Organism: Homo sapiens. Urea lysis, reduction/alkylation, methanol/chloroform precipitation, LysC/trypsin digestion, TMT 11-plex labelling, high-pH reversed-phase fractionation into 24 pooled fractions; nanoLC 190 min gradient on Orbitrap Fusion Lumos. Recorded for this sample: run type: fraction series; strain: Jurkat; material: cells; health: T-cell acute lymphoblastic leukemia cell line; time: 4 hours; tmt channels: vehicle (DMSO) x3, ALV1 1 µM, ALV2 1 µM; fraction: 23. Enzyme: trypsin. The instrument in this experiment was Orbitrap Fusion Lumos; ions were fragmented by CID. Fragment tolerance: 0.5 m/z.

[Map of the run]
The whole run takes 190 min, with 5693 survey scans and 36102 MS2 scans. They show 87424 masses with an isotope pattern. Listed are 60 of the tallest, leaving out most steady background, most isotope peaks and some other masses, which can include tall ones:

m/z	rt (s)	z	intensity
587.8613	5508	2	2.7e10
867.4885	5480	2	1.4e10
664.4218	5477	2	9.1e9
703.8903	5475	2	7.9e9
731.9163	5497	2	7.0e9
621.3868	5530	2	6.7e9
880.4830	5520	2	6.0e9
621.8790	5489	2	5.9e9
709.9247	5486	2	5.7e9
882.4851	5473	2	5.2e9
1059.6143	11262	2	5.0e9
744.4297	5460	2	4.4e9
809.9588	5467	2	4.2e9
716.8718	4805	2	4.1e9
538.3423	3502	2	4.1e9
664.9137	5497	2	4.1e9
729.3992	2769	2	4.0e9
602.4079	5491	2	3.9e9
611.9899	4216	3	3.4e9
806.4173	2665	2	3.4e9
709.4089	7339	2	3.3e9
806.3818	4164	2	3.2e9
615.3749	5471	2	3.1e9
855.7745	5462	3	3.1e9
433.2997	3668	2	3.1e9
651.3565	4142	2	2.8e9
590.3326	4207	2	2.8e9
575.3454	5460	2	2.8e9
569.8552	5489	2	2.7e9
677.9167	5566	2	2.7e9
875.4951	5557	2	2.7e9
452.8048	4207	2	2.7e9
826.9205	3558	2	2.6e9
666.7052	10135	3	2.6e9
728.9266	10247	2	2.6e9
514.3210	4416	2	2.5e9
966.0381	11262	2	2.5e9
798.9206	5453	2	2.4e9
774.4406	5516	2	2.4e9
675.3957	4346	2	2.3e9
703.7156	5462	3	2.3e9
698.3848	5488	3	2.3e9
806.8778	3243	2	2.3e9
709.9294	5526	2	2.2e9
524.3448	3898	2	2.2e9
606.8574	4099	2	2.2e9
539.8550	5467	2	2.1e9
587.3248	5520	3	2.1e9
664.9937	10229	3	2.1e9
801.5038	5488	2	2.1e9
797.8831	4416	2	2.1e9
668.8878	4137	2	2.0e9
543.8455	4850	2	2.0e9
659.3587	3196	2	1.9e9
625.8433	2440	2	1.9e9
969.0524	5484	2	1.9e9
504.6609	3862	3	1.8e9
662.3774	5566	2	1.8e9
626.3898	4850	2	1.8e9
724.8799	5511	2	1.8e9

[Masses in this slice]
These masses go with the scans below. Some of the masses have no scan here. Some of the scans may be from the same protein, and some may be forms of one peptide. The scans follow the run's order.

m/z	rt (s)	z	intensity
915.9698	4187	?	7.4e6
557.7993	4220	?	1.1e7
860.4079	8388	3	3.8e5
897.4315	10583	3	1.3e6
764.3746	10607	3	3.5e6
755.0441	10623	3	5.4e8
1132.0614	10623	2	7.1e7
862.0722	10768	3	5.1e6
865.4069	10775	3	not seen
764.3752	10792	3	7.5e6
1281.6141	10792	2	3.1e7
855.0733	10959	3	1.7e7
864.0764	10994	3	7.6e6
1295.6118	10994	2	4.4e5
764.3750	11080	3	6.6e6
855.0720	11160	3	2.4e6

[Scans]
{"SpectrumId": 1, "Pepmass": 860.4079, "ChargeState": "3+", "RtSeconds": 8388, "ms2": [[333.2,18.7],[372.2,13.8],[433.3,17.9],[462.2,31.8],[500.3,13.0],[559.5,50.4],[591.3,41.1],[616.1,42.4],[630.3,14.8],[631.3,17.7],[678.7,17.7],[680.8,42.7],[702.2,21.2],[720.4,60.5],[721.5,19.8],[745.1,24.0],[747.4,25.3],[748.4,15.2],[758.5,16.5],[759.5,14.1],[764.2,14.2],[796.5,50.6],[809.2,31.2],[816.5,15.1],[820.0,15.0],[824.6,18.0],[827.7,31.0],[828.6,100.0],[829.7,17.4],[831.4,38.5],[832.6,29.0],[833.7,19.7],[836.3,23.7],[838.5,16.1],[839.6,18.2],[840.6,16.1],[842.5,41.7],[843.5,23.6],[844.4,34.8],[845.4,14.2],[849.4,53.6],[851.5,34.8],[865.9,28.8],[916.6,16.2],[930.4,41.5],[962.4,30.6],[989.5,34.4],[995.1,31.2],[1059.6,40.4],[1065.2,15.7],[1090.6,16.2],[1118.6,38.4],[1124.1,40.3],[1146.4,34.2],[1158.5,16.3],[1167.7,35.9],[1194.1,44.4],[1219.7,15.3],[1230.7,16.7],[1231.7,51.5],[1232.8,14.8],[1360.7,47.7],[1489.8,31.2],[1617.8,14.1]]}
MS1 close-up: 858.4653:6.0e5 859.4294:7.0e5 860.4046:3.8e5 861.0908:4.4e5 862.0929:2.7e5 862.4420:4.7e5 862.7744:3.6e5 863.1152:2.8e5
Proposed sequence: (tmt)-M(ox)QQN(deam)IQELEEQLEEEESAR
Reliability: 40%
Runners-up: (tmt)-M(ox)QQ(deam)NIQELEEQLEEEESAR [20%]; (tmt)-M(ox)QQNIQ(deam)ELEEQLEEEESAR [20%]; (tmt)-M(ox)Q(deam)QNIQELEEQLEEEESAR [20%]
Protein: Myosin-9 (MYH9, P35579)
Ion assignments (first sequence):
mz,ion
333.2,y(3)
462.2,y(4)
591.3,y(5)
720.4,y(6)
849.4,y(7)
962.4,y(8)
1090.6,y(9)
1219.7,y(10)
916.6,y(15)++
989.5,b(6)
1118.6,b(7)
1231.7,b(8)
1360.7,b(9)
680.8,b(9)++
1489.8,b(10)
1617.8,b(11)
809.2,b(11)++
865.9,b(12)++
930.4,b(13)++
995.1,b(14)++
1059.6,b(15)++
1124.1,b(16)++
1167.7,b(17)++
844.4,b(5)-NH3
1158.5,b(17)-H2O++
1194.1,b(18)-H2O++
721.5,y(6) 13C
845.4,b(5)-NH3 13C
1232.8,b(8) 13C

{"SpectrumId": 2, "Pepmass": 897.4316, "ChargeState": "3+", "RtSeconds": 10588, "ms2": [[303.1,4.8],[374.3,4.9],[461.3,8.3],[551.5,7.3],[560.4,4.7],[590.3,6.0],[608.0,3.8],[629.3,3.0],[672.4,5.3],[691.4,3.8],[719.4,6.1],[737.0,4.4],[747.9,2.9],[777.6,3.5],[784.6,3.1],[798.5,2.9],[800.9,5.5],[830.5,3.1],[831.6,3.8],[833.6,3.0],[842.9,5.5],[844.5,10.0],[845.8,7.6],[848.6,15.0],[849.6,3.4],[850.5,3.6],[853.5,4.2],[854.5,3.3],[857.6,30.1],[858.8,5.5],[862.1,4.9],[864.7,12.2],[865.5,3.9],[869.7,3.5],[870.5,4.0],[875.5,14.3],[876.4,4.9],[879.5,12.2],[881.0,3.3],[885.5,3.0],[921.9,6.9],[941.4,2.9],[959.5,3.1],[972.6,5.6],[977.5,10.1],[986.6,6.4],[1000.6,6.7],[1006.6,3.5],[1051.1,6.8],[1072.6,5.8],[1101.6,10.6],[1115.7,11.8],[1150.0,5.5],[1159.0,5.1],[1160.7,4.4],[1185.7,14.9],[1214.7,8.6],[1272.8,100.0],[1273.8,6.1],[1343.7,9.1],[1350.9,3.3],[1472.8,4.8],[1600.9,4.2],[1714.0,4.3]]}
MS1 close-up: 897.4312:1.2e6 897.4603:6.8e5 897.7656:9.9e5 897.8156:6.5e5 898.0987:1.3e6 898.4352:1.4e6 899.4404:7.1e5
Proposed sequence: (tmt)-MQQNIQELEEQLEEEESARQ
Reliability: 99%
Protein: Myosin-9 (MYH9, P35579)
Ion assignments:
mz,ion
303.1,y(2)
374.3,y(3)
461.3,y(4)
590.3,y(5)
719.4,y(6)
977.5,y(8)
844.5,b(5)
972.6,b(6)
1214.7,b(8)
1343.7,b(9)
1472.8,b(10)
737.0,b(10)++
1600.9,b(11)
800.9,b(11)++
1714.0,b(12)
857.6,b(12)++
986.6,b(14)++
1051.1,b(15)++
1115.7,b(16)++
1159.0,b(17)++
1272.8,b(19)++
830.5,y(7)-H2O
959.5,y(8)-H2O
1072.6,y(9)-H2O
1185.7,b(18)-H2O++
848.6,b(12)-H2O++ or y(7)
1101.6,b(7) or y(18)++

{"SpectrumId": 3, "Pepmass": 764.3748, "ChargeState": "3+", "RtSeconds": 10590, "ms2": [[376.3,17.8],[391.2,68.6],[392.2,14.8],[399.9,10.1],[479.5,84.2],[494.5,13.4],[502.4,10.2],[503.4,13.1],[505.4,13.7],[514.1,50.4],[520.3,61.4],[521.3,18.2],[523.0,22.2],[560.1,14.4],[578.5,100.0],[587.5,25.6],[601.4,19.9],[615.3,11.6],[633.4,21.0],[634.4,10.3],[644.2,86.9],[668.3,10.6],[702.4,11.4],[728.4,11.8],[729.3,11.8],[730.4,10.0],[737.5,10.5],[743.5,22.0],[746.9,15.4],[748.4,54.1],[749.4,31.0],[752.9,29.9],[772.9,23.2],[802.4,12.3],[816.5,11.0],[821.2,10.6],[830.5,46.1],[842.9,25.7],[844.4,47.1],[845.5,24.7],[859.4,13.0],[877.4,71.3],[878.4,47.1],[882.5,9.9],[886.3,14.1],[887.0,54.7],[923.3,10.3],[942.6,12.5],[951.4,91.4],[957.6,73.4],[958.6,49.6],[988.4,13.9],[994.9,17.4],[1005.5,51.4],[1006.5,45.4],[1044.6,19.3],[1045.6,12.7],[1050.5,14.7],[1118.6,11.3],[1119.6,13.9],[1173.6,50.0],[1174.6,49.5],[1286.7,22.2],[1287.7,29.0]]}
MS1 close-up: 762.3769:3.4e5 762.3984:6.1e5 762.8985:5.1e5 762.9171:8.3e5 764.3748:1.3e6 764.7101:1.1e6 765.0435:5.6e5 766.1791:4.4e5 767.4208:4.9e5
Proposed sequence: (tmt)-ELES(fo)QISELQEDLESER
Reliability: 80%
Runners-up: another sequence or form [20%]
Protein: Myosin-9 (MYH9, P35579), if the peptide is right
Ion assignments:
mz,ion
391.2,y(3)
520.3,y(4)
633.4,y(5)
748.4,y(6)
877.4,y(7)
1005.5,y(8)
503.4,y(8)++
1118.6,y(9)
560.1,y(9)++
601.4,b(3)
844.4,b(5)
957.6,b(6)
1044.6,b(7)
1173.6,b(8)
587.5,b(8)++
1286.7,b(9)
644.2,b(9)++
951.4,b(14)++
859.4,y(7)-H2O
988.4,y(8)-NH3
578.5,b(8)-H2O++
816.5,a(5)
615.3,y(5)-H2O or y(10)-H2O++
392.2,y(3) 13C
521.3,y(4) 13C
634.4,y(5) 13C
749.4,y(6) 13C
845.5,b(5) 13C
878.4,y(7) 13C
958.6,b(6) 13C
1045.6,b(7) 13C

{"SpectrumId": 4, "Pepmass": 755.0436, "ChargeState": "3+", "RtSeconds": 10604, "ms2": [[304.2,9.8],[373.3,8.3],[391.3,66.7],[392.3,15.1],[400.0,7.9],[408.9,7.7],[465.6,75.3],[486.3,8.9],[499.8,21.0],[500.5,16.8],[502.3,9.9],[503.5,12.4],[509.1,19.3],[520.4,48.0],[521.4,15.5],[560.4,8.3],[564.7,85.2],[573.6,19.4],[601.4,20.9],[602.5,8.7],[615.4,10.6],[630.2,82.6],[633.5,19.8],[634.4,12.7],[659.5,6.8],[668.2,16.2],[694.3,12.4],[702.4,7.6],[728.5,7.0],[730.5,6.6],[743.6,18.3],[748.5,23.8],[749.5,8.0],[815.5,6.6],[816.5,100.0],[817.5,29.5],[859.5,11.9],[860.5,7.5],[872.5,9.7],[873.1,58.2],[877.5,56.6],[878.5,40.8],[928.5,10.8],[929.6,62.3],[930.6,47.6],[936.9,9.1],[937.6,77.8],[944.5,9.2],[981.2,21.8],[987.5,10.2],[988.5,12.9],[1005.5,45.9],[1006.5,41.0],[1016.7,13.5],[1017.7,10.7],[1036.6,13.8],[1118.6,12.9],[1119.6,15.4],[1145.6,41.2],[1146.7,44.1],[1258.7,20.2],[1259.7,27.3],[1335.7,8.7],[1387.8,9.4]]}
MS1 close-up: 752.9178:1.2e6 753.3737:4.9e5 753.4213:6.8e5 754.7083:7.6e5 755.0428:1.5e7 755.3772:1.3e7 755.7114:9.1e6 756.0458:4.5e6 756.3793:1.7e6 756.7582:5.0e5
Proposed sequence: (tmt)-ELESQISELQEDLESER
Reliability: 99%
Protein: Myosin-9 (MYH9, P35579)
Ion assignments:
mz,ion
304.2,y(2)
391.3,y(3)
520.4,y(4)
633.5,y(5)
748.5,y(6)
877.5,y(7)
1005.5,y(8)
503.5,y(8)++
1118.6,y(9)
668.2,y(11)++
601.4,b(3)
816.5,b(5)
408.9,b(5)++
929.6,b(6)
1016.7,b(7)
1145.6,b(8)
573.6,b(8)++
1258.7,b(9)
630.2,b(9)++
694.3,b(10)++
872.5,b(13)++
373.3,y(3)-H2O
502.3,y(4)-H2O
730.5,y(6)-H2O
859.5,y(7)-H2O
987.5,y(8)-H2O
988.5,y(8)-NH3
564.7,b(8)-H2O++
615.4,y(5)-H2O or y(10)-H2O++
392.3,y(3) 13C
521.4,y(4) 13C
602.5,b(3) 13C
817.5,b(5) 13C
878.5,y(7) 13C
930.6,b(6) 13C
1017.7,b(7) 13C

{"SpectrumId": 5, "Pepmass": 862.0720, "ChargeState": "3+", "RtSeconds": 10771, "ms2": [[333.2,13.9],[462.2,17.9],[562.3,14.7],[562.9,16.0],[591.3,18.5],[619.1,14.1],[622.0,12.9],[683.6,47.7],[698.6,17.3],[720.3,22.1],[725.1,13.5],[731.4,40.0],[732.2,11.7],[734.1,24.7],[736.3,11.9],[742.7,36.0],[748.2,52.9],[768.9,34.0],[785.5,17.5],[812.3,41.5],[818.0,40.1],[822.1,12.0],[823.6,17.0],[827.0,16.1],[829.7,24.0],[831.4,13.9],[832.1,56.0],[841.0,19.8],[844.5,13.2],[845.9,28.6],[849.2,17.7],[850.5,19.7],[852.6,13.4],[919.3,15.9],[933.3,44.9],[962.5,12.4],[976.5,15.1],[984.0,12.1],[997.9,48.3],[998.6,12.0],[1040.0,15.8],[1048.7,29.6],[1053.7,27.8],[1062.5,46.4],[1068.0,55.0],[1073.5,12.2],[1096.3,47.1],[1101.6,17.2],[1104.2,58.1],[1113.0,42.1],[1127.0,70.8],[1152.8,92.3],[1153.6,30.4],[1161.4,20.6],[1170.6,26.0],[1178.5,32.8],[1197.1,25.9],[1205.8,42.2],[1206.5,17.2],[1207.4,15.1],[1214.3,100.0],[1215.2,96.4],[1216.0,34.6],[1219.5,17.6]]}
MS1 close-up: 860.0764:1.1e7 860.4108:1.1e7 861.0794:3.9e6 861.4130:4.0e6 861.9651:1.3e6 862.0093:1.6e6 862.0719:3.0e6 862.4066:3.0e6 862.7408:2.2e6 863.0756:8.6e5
Against scan 2, this peptide measures about 106.08 Da lighter. The peaks in common include that scan's b(5). Shifted by that mass, divided by the ion's charge: that scan's b(10)++ to 683.6 (b(9)++ here), b(11)++ to 748.2 (b(10)++ here), b(14)++ to 933.3 (b(13)++ here), b(15)++ to 997.9 (b(14)++ here), b(16)++ to 1062.5 (b(15)++ here).
Proposed sequence: (tmt)-MQQNIQELEEQLEEEESAR, carrying a sodium ion in place of a proton (+21.982 Da) at an undetermined site
Reliability: 90%
Protein: Myosin-9 (MYH9, P35579)
Ion assignments:
mz,ion
333.2,y(3)
462.2,y(4)
591.3,y(5)
720.3,y(6)
849.2,y(7)
962.5,y(8)
1219.5,y(10)
742.7,y(12)++
1048.7,y(17)++
731.4,b(4)
844.5,b(5)
1101.6,b(7)
683.6,b(9)++
748.2,b(10)++
812.3,b(11)++
933.3,b(13)++
997.9,b(14)++
1062.5,b(15)++
1127.0,b(16)++
1205.8,b(18)++
831.4,y(7)-H2O
1073.5,y(9)-NH3 or a(7)
732.2,b(4) 13C

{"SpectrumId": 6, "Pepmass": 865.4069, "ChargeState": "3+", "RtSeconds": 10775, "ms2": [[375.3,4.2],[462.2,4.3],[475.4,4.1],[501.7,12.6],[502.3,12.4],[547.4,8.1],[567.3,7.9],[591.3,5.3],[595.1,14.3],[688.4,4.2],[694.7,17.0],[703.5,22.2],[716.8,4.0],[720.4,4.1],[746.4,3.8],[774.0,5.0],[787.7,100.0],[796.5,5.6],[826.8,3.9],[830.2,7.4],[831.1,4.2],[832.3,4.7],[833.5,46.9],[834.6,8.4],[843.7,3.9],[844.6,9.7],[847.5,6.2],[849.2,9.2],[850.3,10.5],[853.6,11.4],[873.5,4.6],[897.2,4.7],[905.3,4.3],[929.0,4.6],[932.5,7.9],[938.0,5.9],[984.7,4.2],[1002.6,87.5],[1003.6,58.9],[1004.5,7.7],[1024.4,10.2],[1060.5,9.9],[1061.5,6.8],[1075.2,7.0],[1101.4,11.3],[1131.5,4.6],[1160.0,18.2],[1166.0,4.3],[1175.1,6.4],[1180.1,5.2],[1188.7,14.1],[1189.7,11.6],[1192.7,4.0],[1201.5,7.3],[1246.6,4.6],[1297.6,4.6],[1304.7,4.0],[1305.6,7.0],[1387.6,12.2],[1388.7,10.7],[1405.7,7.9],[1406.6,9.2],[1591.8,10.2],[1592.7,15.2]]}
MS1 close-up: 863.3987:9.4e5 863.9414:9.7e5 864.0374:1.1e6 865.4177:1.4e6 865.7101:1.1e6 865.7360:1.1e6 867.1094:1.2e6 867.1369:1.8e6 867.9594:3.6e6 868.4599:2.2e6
Proposed sequence: (tmt)-M(diox)QQNIQELEEQLEEEESAR
Reliability: 40%
Runners-up: another sequence or form [60%]
Protein: Myosin-9 (MYH9, P35579), if the peptide is right
Ion assignments:
mz,ion
462.2,y(4)
591.3,y(5)
720.4,y(6)
849.2,y(7)
1101.4,y(18)++
1246.6,b(8)
688.4,b(9)++
873.5,b(12)++
938.0,b(13)++
1002.6,b(14)++
1131.5,b(16)++
1175.1,b(17)++
832.3,y(7)-NH3
746.4,b(4)-NH3
929.0,b(13)-H2O++
1166.0,b(17)-H2O++

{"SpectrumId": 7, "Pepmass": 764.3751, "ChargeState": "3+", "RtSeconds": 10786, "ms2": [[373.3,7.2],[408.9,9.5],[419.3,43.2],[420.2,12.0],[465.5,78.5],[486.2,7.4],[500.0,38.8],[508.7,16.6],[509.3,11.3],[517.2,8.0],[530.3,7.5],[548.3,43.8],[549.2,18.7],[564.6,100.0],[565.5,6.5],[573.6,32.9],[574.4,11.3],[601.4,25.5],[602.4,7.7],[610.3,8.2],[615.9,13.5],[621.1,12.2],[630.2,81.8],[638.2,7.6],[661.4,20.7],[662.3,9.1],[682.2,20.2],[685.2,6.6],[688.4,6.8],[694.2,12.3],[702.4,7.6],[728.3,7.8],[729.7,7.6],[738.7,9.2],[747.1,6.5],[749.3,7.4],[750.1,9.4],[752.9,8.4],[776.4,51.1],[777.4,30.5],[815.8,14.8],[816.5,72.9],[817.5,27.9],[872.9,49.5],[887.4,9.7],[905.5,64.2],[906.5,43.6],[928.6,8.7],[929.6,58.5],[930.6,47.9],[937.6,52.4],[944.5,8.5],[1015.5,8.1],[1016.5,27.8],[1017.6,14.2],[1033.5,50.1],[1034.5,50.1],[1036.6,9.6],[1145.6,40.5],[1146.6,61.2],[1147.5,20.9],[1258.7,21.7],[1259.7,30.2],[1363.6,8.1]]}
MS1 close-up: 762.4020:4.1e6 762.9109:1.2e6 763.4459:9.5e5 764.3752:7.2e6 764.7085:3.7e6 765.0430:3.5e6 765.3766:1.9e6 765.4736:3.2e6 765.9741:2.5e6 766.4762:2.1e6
Relative to scan 4, this peptide measures about 27.99 Da heavier. Shared peaks include that scan's b(5)++, b(6), b(8), b(8)++, b(9), b(9)++, b(10)++ and b(13)++. Shifted by that mass: that scan's y(3) to 419.3, y(4) to 548.3, y(5) to 661.4, y(6) to 776.4, y(7) to 905.5.
Proposed sequence: (tmt)-ELESQISELQEDLES(fo)ER
Reliability: 85%
Runners-up: another sequence or form [15%]
Protein: Myosin-9 (MYH9, P35579)
Ion assignments:
mz,ion
419.3,y(3)
548.3,y(4)
661.4,y(5)
776.4,y(6)
905.5,y(7)
1033.5,y(8)
517.2,y(8)++
1146.6,y(9)
638.2,y(10)++
682.2,y(11)++
738.7,y(12)++
601.4,b(3)
688.4,b(4)
816.5,b(5)
408.9,b(5)++
929.6,b(6)
1145.6,b(8)
573.6,b(8)++
1258.7,b(9)
630.2,b(9)++
694.2,b(10)++
815.8,b(12)++
872.9,b(13)++
530.3,y(4)-H2O
887.4,y(7)-H2O
1015.5,y(8)-H2O
621.1,b(9)-H2O++
749.3,b(11)-H2O++
1016.5,y(8)-NH3 or b(7)
420.2,y(3) 13C
549.2,y(4) 13C
602.4,b(3) 13C
662.3,y(5) 13C
777.4,y(6) 13C
817.5,b(5) 13C
906.5,y(7) 13C
1147.5,y(9) 13C

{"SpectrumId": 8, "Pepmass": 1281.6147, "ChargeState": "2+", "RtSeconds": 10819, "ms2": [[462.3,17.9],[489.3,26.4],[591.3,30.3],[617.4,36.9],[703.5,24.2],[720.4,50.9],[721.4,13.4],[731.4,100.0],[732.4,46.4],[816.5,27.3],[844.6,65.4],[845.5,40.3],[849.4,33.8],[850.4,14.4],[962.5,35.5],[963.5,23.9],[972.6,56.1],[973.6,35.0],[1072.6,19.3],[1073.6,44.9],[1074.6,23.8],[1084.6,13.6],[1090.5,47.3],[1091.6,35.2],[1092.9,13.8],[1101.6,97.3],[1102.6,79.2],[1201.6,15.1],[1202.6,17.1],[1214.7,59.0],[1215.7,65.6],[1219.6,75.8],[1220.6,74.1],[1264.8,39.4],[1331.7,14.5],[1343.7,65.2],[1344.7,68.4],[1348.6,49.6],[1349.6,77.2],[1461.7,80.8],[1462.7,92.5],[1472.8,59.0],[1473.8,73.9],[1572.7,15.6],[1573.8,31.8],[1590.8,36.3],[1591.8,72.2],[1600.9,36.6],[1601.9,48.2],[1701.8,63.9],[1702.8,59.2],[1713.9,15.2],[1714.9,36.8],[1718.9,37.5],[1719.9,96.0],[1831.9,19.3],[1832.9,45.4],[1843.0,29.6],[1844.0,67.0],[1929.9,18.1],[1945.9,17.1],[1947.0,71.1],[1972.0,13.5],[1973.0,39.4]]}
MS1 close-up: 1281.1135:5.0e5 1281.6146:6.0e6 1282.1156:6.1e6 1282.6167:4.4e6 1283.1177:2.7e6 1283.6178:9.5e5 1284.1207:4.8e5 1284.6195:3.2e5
Compared with scan 5, the neutral mass is about 21.98 Da lighter. The peaks in common include scan 5's b(5), b(7), y(4), y(5), y(6), y(7), y(8) and y(10).
Proposed sequence: (tmt)-MQQNIQELEEQLEEEESAR
Reliability: 99%
Protein: Myosin-9 (MYH9, P35579)
Ion assignments:
mz,ion
462.3,y(4)
591.3,y(5)
720.4,y(6)
849.4,y(7)
962.5,y(8)
1090.5,y(9)
1219.6,y(10)
1348.6,y(11)
1461.7,y(12)
1590.8,y(13)
1718.9,y(14)
1831.9,y(15)
1945.9,y(16)
489.3,b(2)
617.4,b(3)
731.4,b(4)
844.6,b(5)
972.6,b(6)
1101.6,b(7)
1214.7,b(8)
1343.7,b(9)
1472.8,b(10)
1600.9,b(11)
1713.9,b(12)
1843.0,b(13)
1972.0,b(14)
1072.6,y(9)-H2O
1201.6,y(10)-H2O
1202.6,y(10)-NH3
1331.7,y(11)-NH3
1572.7,y(13)-H2O
1084.6,b(7)-NH3
703.5,a(4)
816.5,a(5)
721.4,y(6) 13C
732.4,b(4) 13C
845.5,b(5) 13C
850.4,y(7) 13C
963.5,y(8) 13C
973.6,b(6) 13C
1091.6,y(9) 13C
1102.6,b(7) 13C
1344.7,b(9) 13C

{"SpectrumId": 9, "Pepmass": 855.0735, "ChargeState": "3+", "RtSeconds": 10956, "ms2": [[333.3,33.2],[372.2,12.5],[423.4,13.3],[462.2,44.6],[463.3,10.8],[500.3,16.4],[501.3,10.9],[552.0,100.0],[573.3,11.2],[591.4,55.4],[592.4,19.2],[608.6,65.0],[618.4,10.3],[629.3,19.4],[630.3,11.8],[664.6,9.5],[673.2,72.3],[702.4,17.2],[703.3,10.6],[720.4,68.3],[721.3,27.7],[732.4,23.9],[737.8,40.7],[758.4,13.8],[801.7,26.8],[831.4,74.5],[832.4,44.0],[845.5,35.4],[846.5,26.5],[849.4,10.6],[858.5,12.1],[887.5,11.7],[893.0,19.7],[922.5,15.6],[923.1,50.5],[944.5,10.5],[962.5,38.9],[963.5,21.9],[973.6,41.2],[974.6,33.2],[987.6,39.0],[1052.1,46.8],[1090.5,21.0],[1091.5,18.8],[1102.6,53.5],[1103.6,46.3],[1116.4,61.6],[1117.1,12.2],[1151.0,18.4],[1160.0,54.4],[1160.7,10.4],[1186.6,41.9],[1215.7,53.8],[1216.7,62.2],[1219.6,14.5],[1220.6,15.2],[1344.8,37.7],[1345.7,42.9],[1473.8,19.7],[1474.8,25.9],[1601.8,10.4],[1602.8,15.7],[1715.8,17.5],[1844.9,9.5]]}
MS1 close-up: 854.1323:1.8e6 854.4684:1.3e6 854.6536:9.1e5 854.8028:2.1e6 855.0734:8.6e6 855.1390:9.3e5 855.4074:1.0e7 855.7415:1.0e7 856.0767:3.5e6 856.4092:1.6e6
Proposed sequence: (tmt)-MQQ(deam)NIQELEEQLEEEESAR
Reliability: 35%
Runners-up: (tmt)-MQ(deam)QNIQELEEQLEEEESAR [35%]; (tmt)-MQQN(deam)IQELEEQLEEEESAR [30%]
Protein: Myosin-9 (MYH9, P35579)
Ion assignments (first sequence):
mz,ion
333.3,y(3)
462.2,y(4)
591.4,y(5)
720.4,y(6)
849.4,y(7)
962.5,y(8)
1090.5,y(9)
1219.6,y(10)
618.4,b(3)
732.4,b(4)
845.5,b(5)
423.4,b(5)++
1102.6,b(7)
552.0,b(7)++
1215.7,b(8)
1344.8,b(9)
673.2,b(9)++
1473.8,b(10)
737.8,b(10)++
1601.8,b(11)
801.7,b(11)++
922.5,b(13)++
1116.4,b(16)++
1160.0,b(17)++
573.3,y(5)-H2O
702.4,y(6)-H2O
831.4,y(7)-H2O
944.5,y(8)-H2O
973.6,b(6) or y(16)++
463.3,y(4) 13C
592.4,y(5) 13C
721.3,y(6) 13C
832.4,y(7)-H2O 13C
963.5,y(8) 13C
1103.6,b(7) 13C

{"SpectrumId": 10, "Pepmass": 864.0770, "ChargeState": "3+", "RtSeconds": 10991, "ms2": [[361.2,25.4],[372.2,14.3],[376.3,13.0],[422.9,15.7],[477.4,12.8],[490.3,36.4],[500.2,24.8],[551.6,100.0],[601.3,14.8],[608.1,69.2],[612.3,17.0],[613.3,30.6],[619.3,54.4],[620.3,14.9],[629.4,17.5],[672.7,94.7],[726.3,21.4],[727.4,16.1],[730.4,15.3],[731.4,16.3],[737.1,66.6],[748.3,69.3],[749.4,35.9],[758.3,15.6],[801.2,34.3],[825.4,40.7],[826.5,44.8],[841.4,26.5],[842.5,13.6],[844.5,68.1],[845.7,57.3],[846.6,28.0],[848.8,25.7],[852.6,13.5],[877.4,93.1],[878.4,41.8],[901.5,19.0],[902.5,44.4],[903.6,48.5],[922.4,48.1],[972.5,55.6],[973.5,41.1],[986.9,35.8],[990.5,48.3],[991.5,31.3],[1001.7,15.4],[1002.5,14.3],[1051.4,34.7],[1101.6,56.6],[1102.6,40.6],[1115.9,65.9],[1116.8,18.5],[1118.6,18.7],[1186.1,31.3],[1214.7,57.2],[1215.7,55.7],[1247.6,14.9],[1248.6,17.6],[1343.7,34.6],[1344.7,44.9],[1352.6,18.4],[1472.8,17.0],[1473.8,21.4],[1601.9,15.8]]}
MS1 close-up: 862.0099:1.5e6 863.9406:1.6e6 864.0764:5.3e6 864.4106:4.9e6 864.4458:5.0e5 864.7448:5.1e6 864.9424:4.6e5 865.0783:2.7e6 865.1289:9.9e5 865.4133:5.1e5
Against scan 8, this peptide measures about 27.99 Da heavier. The peaks in common include that scan's b(4), b(5), b(6), b(7), b(8), b(9) and b(10). Moved by the same mass: that scan's y(4) to 490.3, y(5) to 619.3, y(6) to 748.3, y(7) to 877.4, y(8) to 990.5.
Proposed sequence: (tmt)-MQQNIQELEEQLEEEES(fo)AR
Reliability: 85%
Runners-up: another sequence or form [15%]
Protein: Myosin-9 (MYH9, P35579)
Ion assignments:
mz,ion
490.3,y(4)
619.3,y(5)
748.3,y(6)
877.4,y(7)
990.5,y(8)
1118.6,y(9)
1247.6,y(10)
731.4,b(4)
844.5,b(5)
422.9,b(5)++
972.5,b(6)
1101.6,b(7)
1214.7,b(8)
1343.7,b(9)
672.7,b(9)++
1472.8,b(10)
737.1,b(10)++
801.2,b(11)++
922.4,b(13)++
601.3,y(5)-H2O
730.4,y(6)-H2O
826.5,b(5)-H2O
848.8,b(12)-H2O++
361.2,y(3) or b(1)
1051.4,y(17)++ or b(15)++
1115.9,y(18)++ or b(16)++
620.3,y(5) 13C
749.4,y(6) 13C
878.4,y(7) 13C
973.5,b(6) 13C
991.5,y(8) 13C
1102.6,b(7) 13C

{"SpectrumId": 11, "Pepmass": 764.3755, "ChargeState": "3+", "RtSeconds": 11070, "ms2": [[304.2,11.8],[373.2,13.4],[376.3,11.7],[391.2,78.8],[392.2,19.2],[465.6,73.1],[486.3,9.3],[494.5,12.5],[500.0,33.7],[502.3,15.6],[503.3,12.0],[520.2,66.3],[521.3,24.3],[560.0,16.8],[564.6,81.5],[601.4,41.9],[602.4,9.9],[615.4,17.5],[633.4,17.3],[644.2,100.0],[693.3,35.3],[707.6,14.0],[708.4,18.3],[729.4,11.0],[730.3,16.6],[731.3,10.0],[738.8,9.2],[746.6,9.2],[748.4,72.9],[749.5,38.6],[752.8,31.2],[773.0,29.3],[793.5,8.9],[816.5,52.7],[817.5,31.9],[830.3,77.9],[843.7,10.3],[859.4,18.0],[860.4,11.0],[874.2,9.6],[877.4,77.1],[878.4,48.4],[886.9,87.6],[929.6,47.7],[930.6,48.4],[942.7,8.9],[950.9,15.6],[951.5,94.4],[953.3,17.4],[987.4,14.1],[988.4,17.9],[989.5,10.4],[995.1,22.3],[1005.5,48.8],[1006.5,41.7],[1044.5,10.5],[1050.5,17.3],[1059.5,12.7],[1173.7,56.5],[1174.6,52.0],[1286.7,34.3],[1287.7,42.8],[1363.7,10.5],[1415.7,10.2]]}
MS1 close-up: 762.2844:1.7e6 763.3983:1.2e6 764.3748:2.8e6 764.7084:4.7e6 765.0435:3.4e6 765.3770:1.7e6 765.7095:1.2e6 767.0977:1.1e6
The same precursor as scan 7, but 5 min later. A modification may sit on another residue here, which would move the fragments between the two sites. Shared peaks include that scan's b(3), b(5), b(6) and y(12)++.
Proposed sequence: (tmt)-ELESQIS(fo)ELQEDLESER
Reliability: 90%
Protein: Myosin-9 (MYH9, P35579)
Ion assignments:
mz,ion
304.2,y(2)
391.2,y(3)
520.2,y(4)
633.4,y(5)
748.4,y(6)
877.4,y(7)
1005.5,y(8)
560.0,y(9)++
738.8,y(12)++
601.4,b(3)
816.5,b(5)
929.6,b(6)
1044.5,b(7)
1173.7,b(8)
1286.7,b(9)
644.2,b(9)++
830.3,b(12)++
886.9,b(13)++
373.2,y(3)-H2O
502.3,y(4)-H2O
859.4,y(7)-H2O
988.4,y(8)-NH3
494.5,y(8)-H2O++
729.4,y(12)-H2O++
793.5,y(13)-H2O++
615.4,y(10)-H2O++ or y(5)-H2O
392.2,y(3) 13C
521.3,y(4) 13C
602.4,b(3) 13C
749.5,y(6) 13C
817.5,b(5) 13C
878.4,y(7) 13C
989.5,y(8)-NH3 13C
1174.6,b(8) 13C

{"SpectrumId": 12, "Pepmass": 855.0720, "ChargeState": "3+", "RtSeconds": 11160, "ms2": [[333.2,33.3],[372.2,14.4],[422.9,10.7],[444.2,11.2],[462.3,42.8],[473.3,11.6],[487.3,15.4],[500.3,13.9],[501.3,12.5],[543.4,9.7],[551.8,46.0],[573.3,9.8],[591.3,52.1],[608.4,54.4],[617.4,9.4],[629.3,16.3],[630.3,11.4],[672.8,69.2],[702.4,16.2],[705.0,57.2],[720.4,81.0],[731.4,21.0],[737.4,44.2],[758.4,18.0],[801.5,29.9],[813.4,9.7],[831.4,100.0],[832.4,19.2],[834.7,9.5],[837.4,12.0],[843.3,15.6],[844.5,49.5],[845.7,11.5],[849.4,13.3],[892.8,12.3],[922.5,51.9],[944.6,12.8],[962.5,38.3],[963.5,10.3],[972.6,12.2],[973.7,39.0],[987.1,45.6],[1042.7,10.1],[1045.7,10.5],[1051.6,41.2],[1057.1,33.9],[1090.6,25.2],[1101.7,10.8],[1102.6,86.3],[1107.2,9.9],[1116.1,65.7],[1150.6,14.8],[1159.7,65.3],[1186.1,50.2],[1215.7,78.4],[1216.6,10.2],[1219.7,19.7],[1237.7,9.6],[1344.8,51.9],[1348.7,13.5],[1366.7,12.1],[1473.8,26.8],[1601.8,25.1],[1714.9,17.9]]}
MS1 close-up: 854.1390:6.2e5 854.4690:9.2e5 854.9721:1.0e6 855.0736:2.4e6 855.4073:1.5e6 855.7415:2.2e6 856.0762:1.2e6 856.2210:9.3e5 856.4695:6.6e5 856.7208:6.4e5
Against scan 8, the neutral mass is about 0.98 Da heavier. Shared peaks include scan 8's y(4), y(5), y(6), y(7), y(8), y(9), y(10) and y(11).
Proposed sequence: (tmt)-MQQNIQ(deam)ELEEQLEEEESAR
Reliability: 90%
Protein: Myosin-9 (MYH9, P35579)
Ion assignments:
mz,ion
333.2,y(3)
462.3,y(4)
591.3,y(5)
720.4,y(6)
849.4,y(7)
962.5,y(8)
1090.6,y(9)
1219.7,y(10)
1348.7,y(11)
617.4,b(3)
844.5,b(5)
422.9,b(5)++
487.3,b(6)++
1102.6,b(7)
551.8,b(7)++
1215.7,b(8)
608.4,b(8)++
1344.8,b(9)
672.8,b(9)++
1473.8,b(10)
737.4,b(10)++
1601.8,b(11)
801.5,b(11)++
1714.9,b(12)
922.5,b(13)++
987.1,b(14)++
1051.6,b(15)++
1116.1,b(16)++
1159.7,b(17)++
573.3,y(5)-H2O
702.4,y(6)-H2O
831.4,y(7)-H2O
944.6,y(8)-H2O
1042.7,b(15)-H2O++
1107.2,b(16)-H2O++
1150.6,b(17)-H2O++
1186.1,b(18)-H2O++
731.4,b(4) or y(12)++
973.7,b(6) or y(16)++
845.7,b(5) 13C
963.5,y(8) 13C
1216.6,b(8) 13C

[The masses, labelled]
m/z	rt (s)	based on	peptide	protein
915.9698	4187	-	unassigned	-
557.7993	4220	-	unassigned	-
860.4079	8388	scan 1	(tmt)-M(ox)QQN(deam)IQELEEQLEEEESAR (site uncertain)	MYH9
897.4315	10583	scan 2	(tmt)-MQQNIQELEEQLEEEESARQ	MYH9
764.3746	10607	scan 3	(tmt)-ELES(fo)QISELQEDLESER (uncertain)	MYH9, if the peptide is right
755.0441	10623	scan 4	(tmt)-ELESQISELQEDLESER	MYH9
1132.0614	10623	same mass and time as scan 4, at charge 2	(tmt)-ELESQISELQEDLESER	MYH9
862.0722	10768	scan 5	(tmt)-MQQNIQELEEQLEEEESAR + a sodium ion in place of a proton (+21.982 Da) (site open)	MYH9
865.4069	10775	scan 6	(tmt)-M(diox)QQNIQELEEQLEEEESAR (only a guess)	MYH9, if the peptide is right
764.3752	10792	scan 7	(tmt)-ELESQISELQEDLES(fo)ER	MYH9
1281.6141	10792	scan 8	(tmt)-MQQNIQELEEQLEEEESAR	MYH9
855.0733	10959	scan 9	(tmt)-MQQ(deam)NIQELEEQLEEEESAR (site uncertain)	MYH9
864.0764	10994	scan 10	(tmt)-MQQNIQELEEQLEEEES(fo)AR	MYH9
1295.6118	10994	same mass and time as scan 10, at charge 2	(tmt)-MQQNIQELEEQLEEEES(fo)AR	MYH9
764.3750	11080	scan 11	(tmt)-ELESQIS(fo)ELQEDLESER	MYH9
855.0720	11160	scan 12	(tmt)-MQQNIQ(deam)ELEEQLEEEESAR	MYH9

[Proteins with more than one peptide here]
- Scans 1, 2, 4, 5, 7, 8, 9, 10, 11 and 12: 3 peptides of Myosin-9 (MYH9, P35579). These scans cover residues 941-960 and 1108-1124 of its 1960 residues. Scans 3 and 6 may belong here too.